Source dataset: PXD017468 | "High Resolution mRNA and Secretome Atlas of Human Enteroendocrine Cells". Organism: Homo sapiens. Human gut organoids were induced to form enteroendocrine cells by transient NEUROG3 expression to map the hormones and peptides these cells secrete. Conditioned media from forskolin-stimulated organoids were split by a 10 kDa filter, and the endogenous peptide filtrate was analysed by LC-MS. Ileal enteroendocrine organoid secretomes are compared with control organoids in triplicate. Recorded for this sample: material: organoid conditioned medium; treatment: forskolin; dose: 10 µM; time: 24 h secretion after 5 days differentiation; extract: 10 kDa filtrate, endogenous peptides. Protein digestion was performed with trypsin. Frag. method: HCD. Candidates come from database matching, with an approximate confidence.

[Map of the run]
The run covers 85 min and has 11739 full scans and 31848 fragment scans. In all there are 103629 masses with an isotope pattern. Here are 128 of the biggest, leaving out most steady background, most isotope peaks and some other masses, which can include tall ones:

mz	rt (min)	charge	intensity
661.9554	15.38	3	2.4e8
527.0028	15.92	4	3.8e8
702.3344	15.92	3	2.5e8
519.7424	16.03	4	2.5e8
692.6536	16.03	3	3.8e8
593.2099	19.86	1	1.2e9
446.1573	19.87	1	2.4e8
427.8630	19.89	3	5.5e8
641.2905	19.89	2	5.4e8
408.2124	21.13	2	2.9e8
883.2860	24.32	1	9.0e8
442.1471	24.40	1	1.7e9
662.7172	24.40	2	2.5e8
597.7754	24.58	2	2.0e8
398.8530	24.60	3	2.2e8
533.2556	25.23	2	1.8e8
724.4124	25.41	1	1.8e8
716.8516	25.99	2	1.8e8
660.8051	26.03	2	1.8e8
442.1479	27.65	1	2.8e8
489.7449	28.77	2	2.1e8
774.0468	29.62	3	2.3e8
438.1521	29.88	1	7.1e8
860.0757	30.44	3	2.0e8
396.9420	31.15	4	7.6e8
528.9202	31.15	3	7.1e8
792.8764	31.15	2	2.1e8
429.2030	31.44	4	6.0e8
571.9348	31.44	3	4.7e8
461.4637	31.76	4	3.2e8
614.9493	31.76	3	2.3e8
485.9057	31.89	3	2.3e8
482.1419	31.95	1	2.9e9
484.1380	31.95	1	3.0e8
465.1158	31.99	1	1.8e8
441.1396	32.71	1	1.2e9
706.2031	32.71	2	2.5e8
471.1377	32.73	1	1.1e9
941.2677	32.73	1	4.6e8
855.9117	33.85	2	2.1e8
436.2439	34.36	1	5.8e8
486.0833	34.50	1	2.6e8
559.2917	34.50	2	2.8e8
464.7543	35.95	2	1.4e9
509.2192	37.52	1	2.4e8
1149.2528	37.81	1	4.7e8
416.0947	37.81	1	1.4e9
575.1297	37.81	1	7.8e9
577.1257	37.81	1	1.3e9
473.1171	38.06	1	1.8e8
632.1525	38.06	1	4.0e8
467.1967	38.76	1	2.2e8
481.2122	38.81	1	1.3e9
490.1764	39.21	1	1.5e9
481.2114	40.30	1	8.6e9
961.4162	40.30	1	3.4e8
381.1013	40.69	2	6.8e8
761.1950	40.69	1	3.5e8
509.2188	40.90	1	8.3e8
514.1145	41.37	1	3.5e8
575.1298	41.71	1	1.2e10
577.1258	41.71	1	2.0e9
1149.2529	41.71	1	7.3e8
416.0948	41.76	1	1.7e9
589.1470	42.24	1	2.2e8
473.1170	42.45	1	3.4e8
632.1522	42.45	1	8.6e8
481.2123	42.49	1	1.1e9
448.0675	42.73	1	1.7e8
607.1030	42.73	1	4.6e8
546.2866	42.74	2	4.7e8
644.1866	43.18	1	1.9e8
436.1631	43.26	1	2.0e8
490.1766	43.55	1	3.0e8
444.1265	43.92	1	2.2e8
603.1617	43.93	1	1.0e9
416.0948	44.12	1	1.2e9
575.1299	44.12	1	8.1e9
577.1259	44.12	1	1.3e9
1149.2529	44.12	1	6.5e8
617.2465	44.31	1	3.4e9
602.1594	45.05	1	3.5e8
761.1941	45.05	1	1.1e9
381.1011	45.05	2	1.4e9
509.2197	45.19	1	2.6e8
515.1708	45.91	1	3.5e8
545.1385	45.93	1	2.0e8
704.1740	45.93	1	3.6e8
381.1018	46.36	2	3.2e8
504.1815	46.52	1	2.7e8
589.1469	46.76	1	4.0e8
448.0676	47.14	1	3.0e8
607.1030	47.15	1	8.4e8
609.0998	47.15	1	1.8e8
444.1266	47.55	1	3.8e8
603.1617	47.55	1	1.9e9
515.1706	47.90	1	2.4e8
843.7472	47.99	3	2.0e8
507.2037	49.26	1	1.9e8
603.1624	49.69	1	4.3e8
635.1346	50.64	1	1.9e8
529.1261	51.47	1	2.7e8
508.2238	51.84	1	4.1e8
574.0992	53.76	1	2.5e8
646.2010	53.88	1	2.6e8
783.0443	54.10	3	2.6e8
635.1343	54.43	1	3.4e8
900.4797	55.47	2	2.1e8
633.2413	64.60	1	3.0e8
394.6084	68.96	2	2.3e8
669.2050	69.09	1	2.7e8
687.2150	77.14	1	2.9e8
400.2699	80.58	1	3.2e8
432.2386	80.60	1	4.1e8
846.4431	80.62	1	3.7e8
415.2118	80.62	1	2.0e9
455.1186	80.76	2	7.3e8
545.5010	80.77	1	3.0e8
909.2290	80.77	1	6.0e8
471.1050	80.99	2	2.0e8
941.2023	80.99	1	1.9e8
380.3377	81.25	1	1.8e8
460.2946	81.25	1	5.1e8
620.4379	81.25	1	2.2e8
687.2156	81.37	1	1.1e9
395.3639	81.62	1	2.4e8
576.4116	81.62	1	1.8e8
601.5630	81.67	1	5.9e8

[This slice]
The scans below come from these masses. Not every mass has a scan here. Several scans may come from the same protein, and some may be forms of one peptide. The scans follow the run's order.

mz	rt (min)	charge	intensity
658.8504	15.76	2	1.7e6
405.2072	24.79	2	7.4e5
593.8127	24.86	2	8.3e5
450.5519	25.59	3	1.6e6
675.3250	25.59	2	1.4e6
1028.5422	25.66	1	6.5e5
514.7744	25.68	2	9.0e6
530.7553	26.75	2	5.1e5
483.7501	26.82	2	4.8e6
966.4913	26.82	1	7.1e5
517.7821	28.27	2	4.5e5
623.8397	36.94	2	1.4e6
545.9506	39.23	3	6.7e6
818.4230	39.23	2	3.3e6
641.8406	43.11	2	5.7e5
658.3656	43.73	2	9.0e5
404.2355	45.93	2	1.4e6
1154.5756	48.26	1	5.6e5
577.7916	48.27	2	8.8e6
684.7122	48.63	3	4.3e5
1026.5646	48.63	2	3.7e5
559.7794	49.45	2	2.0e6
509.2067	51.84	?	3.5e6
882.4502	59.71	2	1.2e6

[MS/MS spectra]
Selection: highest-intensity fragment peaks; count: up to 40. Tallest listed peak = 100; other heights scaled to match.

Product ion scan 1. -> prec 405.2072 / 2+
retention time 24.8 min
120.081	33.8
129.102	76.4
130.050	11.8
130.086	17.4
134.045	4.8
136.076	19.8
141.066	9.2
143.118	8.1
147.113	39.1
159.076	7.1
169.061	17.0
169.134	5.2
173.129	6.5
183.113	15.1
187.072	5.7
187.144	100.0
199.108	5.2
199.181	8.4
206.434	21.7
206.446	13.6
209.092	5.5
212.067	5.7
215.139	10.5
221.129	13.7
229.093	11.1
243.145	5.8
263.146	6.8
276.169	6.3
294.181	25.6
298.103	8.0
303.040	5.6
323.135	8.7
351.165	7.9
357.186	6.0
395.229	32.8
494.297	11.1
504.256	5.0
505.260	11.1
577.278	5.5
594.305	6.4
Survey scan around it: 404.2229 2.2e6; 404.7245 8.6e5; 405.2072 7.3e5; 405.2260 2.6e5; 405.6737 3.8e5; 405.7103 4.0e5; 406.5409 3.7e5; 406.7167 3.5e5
Shortlist:
1. EGEVTFK: 99%
Assigned peaks:
Imm-F	120.081
y1-H2O	129.102
y1-NH3	130.086
y1	147.113
a2	159.076
b2-H2O	169.061
b2	187.072
y2-H2O	276.169
y2	294.181
b3-H2O	298.103
y3	395.229
y4	494.297

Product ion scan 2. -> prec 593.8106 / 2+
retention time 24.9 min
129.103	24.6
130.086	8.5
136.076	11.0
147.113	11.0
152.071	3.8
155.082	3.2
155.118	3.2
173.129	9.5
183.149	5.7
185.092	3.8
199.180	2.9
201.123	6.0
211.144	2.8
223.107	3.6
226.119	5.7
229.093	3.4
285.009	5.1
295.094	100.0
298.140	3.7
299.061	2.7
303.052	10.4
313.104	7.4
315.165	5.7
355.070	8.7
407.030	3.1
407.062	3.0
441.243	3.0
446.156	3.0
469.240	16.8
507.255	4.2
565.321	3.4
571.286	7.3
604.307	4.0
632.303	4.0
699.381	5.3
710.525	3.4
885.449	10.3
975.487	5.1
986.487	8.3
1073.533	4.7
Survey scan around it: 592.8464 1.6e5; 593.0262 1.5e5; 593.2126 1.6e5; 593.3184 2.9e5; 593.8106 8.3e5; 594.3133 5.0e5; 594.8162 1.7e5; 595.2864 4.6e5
Shortlist:
1. LSTGEKGFGYK: 99%
Assigned peaks:
y1-H2O	129.103
y1-NH3	130.086
Imm-Y	136.076
y1	147.113
a2	173.129
b2	201.123
int GEK	315.165
y5	571.286
y6	699.381
y8	885.449
y9	986.487
y10	1073.533

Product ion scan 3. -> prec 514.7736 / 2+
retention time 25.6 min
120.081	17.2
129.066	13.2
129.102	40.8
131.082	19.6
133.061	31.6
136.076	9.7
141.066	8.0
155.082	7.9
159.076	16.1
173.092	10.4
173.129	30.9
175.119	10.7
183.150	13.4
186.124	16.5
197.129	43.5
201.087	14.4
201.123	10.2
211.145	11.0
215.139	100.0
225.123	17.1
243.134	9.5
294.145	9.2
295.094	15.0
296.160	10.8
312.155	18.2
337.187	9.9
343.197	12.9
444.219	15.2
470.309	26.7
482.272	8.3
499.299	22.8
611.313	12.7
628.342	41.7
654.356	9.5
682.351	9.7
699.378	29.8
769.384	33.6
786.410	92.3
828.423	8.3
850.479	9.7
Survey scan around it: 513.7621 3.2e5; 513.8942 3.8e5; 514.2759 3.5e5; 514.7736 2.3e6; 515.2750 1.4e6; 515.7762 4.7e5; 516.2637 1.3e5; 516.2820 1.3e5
Shortlist:
1. ELSAERPLN: 99%
Assigned peaks:
int SA-CO	131.082
y1	133.061
int SA-H2O	141.066
int SA	159.076
int AE-CO	173.092
int LS-CO	173.129
int PL-CO	183.150
int AE	201.087
int LS	201.123
int PL	211.145
a2	215.139
b2-H2O	225.123
b2	243.134
b3-H2O	312.155
y3	343.197
int SAER	444.219
y4-NH3	482.272
y4	499.299
y5-NH3	611.313
y5	628.342
y6-NH3	682.351
y6	699.378
y7-NH3	769.384
y7	786.410

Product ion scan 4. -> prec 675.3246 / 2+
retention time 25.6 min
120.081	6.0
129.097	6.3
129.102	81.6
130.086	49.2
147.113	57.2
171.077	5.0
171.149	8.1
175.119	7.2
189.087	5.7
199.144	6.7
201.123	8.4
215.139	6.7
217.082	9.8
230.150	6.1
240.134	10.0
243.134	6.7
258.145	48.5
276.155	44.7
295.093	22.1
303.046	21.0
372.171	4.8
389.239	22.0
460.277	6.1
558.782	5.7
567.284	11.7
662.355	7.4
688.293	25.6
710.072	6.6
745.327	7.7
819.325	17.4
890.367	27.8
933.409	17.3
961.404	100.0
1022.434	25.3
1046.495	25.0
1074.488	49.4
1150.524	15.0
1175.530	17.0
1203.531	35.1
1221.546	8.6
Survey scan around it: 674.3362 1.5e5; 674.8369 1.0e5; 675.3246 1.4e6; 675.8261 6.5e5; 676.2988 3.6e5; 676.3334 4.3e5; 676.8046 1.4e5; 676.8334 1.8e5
Shortlist:
1. SEAREDMAALEK: 99%
Assigned peaks:
y1-H2O	129.102
y1-NH3	130.086
y1	147.113
a2	189.087
int LE-CO	215.139
b2	217.082
int LE	243.134
y2-H2O	258.145
y2	276.155
y3	389.239
y4	460.277
y10^2	567.284
y6	662.355
b6	688.293
b7	819.325
b8	890.367
a9	933.409
b9	961.404
a10	1046.495
b10	1074.488
a11	1175.530
b11	1203.531

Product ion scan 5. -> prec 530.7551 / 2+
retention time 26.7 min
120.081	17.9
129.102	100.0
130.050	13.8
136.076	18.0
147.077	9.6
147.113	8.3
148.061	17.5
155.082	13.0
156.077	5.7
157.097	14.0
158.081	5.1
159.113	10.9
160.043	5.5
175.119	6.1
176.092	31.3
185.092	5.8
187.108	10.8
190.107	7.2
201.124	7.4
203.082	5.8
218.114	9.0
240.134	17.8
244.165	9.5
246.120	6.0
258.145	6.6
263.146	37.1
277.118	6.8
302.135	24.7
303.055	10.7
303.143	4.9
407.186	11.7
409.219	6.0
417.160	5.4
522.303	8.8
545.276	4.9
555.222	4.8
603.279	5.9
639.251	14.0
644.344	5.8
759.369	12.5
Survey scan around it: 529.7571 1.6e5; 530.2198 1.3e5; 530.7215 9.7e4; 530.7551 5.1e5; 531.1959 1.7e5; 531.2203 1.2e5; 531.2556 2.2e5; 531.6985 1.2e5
Shortlist:
1. GVEKMVDPGE: 99%
Assigned peaks:
a2	129.102
y1-H2O	130.050
y1	148.061
b2	157.097
a3	258.145
y3	302.135
y4	417.160
b5	545.276
b6	644.344
b7	759.369

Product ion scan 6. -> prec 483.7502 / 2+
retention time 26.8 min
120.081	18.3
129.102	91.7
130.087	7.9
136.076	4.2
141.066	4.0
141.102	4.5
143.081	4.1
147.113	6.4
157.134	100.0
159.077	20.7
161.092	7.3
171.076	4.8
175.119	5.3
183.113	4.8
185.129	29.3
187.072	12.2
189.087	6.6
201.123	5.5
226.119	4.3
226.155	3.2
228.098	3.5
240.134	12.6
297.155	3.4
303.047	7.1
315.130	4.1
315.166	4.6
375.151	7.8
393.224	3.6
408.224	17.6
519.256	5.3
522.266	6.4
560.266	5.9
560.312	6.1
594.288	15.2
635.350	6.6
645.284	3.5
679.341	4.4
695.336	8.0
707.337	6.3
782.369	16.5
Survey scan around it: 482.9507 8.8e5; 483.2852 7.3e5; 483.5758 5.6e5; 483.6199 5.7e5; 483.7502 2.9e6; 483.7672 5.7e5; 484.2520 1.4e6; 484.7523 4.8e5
Shortlist:
1. ALSTGEKGFG: 85%
Assigned peaks:
Imm-F	120.081
int TG-H2O	141.066
a2	157.134
int TG	159.077
int ST-CO	161.092
int ST-H2O	171.076
int LS-H2O	183.113
b2	185.129
int GE	187.072
int ST	189.087
int LS	201.123
int GEK-H2O	297.155
int GEK	315.166
int STGE	375.151
y4	408.224
y5-H2O	519.256
y6	594.288
y7	695.336
y8	782.369

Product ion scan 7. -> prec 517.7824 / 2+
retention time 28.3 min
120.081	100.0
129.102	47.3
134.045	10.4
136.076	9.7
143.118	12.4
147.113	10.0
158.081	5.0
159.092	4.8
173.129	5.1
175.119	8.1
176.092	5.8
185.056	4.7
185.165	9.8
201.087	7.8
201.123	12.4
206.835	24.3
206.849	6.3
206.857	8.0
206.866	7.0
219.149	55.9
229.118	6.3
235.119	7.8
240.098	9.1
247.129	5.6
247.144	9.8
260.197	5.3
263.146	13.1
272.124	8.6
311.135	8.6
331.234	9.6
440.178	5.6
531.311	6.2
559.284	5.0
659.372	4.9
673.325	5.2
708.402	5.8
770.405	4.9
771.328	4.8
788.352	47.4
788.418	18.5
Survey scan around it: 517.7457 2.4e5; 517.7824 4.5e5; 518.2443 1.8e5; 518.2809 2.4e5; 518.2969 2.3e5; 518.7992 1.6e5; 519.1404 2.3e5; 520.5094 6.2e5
Shortlist:
1. FVEQAEALK: 99%
Assigned peaks:
Imm-F	120.081
y1-H2O	129.102
y1	147.113
int AE	201.087
int VE-CO	201.123
a2	219.149
int VE	229.118
b2	247.144
y2	260.197
int AEA	272.124
y3	331.234
y5	531.311
y6	659.372
y7-H2O	770.405
y7	788.418

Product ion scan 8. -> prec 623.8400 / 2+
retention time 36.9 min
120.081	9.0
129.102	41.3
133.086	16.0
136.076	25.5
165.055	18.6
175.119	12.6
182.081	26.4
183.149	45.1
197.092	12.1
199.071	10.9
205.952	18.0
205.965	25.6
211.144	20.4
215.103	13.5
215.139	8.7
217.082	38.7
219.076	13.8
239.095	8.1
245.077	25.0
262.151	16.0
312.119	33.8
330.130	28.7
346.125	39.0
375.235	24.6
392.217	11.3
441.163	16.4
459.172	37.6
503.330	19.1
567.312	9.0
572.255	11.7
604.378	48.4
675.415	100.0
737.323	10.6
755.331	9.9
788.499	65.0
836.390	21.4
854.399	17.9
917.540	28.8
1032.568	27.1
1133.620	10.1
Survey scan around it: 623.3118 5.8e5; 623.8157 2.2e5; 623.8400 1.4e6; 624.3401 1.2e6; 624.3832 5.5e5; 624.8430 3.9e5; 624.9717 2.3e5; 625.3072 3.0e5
Shortlist:
1. [+42.0106]-ATDELATKLSR: 99%
Assigned peaks:
y1	175.119
b2-H2O	197.092
int TD-H2O	199.071
b2	215.103
int TD	217.082
int DE	245.077
y2	262.151
b3-H2O	312.119
b3	330.130
int TDE	346.125
y3	375.235
b4-H2O	441.163
b4	459.172
y4	503.330
y10^2	567.312
b5	572.255
y5	604.378
y6	675.415
y7	788.499
y8	917.540
y9	1032.568
y10	1133.620

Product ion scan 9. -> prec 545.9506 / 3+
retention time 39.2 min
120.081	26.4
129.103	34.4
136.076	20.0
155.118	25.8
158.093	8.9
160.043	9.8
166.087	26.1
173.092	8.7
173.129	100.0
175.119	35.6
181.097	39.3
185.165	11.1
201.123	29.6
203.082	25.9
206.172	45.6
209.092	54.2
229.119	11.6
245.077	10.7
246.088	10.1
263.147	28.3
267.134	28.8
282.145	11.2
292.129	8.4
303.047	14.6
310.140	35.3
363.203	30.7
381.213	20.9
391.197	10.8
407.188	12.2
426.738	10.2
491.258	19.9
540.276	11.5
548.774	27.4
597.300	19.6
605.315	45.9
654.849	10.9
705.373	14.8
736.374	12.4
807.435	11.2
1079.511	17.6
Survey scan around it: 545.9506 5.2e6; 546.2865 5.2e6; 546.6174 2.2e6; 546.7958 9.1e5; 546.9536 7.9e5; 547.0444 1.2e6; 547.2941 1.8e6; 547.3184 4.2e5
Shortlist:
1. EPTVIDEVRTGTYR: 99%
Assigned peaks:
Imm-Y	136.076
y1-NH3	158.093
y1	175.119
b2-H2O	209.092
b3-H2O	310.140
y7^2	426.738
y8^2	491.258
p-NH3^3	540.276
y9^2	548.774
y5	597.300
y10^2	605.315
y11^2	654.849
y12^2	705.373
y6-NH3	736.374
y9-NH3	1079.511

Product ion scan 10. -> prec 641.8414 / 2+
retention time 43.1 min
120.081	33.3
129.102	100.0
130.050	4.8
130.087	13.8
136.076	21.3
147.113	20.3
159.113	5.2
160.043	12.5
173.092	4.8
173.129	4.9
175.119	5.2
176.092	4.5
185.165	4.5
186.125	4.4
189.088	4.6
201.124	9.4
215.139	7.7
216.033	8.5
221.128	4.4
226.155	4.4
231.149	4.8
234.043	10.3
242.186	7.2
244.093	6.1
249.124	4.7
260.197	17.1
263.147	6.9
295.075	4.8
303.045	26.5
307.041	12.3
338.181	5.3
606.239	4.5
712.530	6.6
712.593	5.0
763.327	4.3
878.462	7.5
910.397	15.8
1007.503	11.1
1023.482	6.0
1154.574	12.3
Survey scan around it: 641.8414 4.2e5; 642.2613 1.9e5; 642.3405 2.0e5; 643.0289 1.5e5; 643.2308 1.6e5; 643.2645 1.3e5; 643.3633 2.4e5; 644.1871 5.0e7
Shortlist:
1. KFEDENFILK: 99%
Assigned peaks:
Imm-F	120.081
y1-H2O	129.102
y1-NH3	130.087
y1	147.113
y2-H2O	242.186
y2	260.197
b6	763.327
y7	878.462
b7	910.397
y8	1007.503
b8	1023.482
y9	1154.574

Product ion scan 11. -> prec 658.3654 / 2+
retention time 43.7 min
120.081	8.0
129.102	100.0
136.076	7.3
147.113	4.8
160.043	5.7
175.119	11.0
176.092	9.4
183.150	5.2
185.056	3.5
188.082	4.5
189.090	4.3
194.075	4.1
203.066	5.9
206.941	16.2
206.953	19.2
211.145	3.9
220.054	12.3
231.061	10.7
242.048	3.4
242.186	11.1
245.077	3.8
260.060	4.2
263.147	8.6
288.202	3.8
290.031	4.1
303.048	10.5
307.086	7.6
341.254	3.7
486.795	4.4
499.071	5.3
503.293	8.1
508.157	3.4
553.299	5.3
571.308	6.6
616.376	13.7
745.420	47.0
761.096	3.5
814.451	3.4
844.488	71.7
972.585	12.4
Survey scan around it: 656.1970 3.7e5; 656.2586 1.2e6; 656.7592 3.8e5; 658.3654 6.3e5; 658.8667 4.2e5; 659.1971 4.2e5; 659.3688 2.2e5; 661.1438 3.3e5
Shortlist:
1. DDLKVELSQLR: 99%
Assigned peaks:
y1	175.119
a2	203.066
b2	231.061
int LK	242.186
y2	288.202
int LKV	341.254
y8^2	486.795
y4	503.293
b5-H2O	553.299
b5	571.308
y5	616.376
y6	745.420
y7	844.488
y8	972.585

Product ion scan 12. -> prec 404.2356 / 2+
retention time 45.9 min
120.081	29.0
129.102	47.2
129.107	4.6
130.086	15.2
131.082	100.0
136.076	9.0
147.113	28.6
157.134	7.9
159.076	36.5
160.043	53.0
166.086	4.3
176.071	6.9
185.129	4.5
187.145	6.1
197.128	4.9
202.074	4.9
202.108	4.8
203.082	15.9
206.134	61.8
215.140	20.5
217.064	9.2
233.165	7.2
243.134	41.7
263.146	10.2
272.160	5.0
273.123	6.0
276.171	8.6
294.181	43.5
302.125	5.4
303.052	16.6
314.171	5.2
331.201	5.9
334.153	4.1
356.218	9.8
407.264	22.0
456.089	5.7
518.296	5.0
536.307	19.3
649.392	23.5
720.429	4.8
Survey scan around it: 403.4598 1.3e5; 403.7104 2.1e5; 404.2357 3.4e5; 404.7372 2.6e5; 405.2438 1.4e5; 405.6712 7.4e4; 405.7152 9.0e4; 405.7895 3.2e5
Shortlist:
1. SALEIFK: 99%
Assigned peaks:
Imm-F	120.081
y1-H2O	129.102
y1-NH3	130.086
a2	131.082
y1	147.113
int AL-CO	157.134
b2	159.076
int AL	185.129
int LE-CO	215.140
int LE	243.134
b3	272.160
y2-H2O	276.171
y2	294.181
int ALE	314.171
int LEI	356.218
y3	407.264
y4-H2O	518.296
y4	536.307
y5	649.392
y6	720.429

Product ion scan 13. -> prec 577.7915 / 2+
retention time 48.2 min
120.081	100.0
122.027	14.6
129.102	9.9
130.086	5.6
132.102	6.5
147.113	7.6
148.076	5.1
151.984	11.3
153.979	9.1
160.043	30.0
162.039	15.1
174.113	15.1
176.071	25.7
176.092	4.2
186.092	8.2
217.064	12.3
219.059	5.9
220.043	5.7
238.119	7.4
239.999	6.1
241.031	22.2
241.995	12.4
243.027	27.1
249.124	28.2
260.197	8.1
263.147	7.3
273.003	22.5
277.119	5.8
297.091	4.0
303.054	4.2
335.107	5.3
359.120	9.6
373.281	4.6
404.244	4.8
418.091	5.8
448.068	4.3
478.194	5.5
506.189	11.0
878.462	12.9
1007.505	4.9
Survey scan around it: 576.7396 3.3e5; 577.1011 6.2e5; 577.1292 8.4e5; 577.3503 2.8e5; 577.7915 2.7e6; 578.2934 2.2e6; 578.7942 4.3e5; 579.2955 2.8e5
Against scan 10, this peptide measures about 128.10 Da lighter. Shared peaks include that scan's y1, y2, y7 and y8.
Shortlist:
1. FEDENFILK: 99%
Assigned peaks:
Imm-F	120.081
y1-H2O	129.102
y1-NH3	130.086
y1	147.113
a2	249.124
y2	260.197
b2	277.119
int DEN	359.120
y3	373.281
int DENF	506.189
y7	878.462
y8	1007.505

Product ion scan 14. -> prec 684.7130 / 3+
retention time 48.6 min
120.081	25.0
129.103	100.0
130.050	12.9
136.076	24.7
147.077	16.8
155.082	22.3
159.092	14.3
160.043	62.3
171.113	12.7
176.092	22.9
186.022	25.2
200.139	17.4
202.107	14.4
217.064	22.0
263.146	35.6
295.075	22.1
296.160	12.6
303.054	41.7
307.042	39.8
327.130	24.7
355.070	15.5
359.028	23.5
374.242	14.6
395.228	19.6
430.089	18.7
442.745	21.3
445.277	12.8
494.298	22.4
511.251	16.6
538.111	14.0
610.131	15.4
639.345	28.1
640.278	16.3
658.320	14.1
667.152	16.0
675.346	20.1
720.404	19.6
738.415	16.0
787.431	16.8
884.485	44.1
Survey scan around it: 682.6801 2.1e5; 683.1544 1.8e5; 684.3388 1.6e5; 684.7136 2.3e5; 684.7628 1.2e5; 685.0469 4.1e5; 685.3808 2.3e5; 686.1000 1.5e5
Shortlist:
1. VGINYQPPTVVPGGDLAKVQ: 90%
Assigned peaks:
a2	129.103
y1-NH3	130.050
Imm-Y	136.076
y1	147.077
int PPT	296.160
int PGGD	327.130
y3	374.242
int PPTV	395.228
y9^2	442.745
y4	445.277
int PPTVV	494.298
int PGGDLA	511.251
b6-NH3	658.320
b6	675.346
y8	787.431
y9	884.485

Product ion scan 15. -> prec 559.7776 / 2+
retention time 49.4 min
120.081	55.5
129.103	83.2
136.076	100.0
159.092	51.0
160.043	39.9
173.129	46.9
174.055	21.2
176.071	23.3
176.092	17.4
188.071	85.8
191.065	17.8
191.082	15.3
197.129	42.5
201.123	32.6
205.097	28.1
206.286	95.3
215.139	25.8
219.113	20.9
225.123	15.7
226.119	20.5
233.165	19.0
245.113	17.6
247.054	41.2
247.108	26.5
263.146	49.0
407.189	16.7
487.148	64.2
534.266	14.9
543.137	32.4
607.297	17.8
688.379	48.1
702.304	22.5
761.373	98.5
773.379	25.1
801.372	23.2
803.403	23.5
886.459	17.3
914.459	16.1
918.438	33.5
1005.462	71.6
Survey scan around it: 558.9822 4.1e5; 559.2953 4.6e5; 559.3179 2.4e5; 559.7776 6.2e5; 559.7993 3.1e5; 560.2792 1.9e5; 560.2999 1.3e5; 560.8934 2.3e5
Shortlist:
1. LSDDDRVIW: 99%
Assigned peaks:
Imm-W	159.092
a2	173.129
b2	201.123
y1	205.097
y5	688.379
b6	702.304
a7	773.379
b7	801.372
y6	803.403
a8	886.459
b8	914.459
y7	918.438
y8	1005.462

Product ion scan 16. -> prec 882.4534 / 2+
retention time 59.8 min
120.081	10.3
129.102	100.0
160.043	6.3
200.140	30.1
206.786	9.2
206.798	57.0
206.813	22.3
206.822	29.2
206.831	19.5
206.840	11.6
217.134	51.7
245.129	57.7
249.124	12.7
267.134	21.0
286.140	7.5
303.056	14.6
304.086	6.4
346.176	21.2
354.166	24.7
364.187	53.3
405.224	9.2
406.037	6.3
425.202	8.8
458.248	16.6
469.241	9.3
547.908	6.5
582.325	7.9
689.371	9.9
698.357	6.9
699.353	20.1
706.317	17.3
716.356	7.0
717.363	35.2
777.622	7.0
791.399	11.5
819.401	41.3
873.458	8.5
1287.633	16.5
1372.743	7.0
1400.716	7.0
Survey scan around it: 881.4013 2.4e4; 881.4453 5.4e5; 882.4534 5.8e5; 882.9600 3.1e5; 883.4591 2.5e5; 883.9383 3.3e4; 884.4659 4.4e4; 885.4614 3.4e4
Shortlist:
1. DGIEPGHIPGTVNIPFT: 90%
Assigned peaks:
Imm-F	120.081
y2-H2O	249.124
y2	267.134
b3	286.140
y3-H2O	346.176
y3	364.187
int PGHI	405.224
int PGTVN	469.241
int PGTVNI	582.325
b7	706.317
a8	791.399
b8	819.401
b13	1287.633
b14	1400.716

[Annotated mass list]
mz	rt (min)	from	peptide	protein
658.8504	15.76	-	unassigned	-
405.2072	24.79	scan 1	EGEVTFK	HSP90B1 (or a close relative)
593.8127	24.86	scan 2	LSTGEKGFGYK	PPIA
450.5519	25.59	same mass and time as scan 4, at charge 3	SEAREDMAALEK	TUBA1A (or a close relative)
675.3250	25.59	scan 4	SEAREDMAALEK	TUBA1A (or a close relative)
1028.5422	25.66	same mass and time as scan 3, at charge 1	ELSAERPLN	SCG3
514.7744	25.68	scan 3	ELSAERPLN	SCG3
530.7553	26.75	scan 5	GVEKMVDPGE	PCSK1
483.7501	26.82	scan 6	ALSTGEKGFG	PPIA
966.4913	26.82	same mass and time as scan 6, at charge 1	ALSTGEKGFG	PPIA
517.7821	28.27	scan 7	FVEQAEALK	PRDX5
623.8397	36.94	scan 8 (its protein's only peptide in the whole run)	[+42.0106]-ATDELATKLSR	EFHD2 (rests on one peptide)
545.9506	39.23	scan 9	EPTVIDEVRTGTYR	TUBA1A (or a close relative)
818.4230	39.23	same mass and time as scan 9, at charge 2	EPTVIDEVRTGTYR	TUBA1A (or a close relative)
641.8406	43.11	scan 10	KFEDENFILK	PPIA
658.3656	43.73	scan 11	DDLKVELSQLR	RPL35
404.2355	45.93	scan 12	SALEIFK	TGFBI
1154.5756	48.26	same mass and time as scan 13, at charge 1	FEDENFILK	PPIA
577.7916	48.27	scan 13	FEDENFILK	PPIA
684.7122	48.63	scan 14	VGINYQPPTVVPGGDLAKVQ	TUBA1A (or a close relative)
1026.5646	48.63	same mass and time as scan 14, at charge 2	VGINYQPPTVVPGGDLAKVQ	TUBA1A (or a close relative)
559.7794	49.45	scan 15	LSDDDRVIW	PCSK1
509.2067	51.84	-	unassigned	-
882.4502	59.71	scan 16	DGIEPGHIPGTVNIPFT	MPST (or a close relative)

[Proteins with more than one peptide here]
- Scans 2, 6, 10 and 13: 4 peptides of Peptidyl-prolyl cis-trans isomerase A (PPIA, P62937). These scans cover residues 38-49 and 82-91 of its 165 residues.
- Scans 4, 9 and 14: 3 peptides of Tubulin alpha-1A chain (TUBA1A, Q71U36). These scans cover residues 71-84, 353-372 and 419-430 of its 451 residues. Each could also come from a close relative.
- Scans 5 and 15: 2 peptides of Neuroendocrine convertase 1 (PCSK1, P29120). These scans cover residues 90-98 and 619-628 of its 753 residues.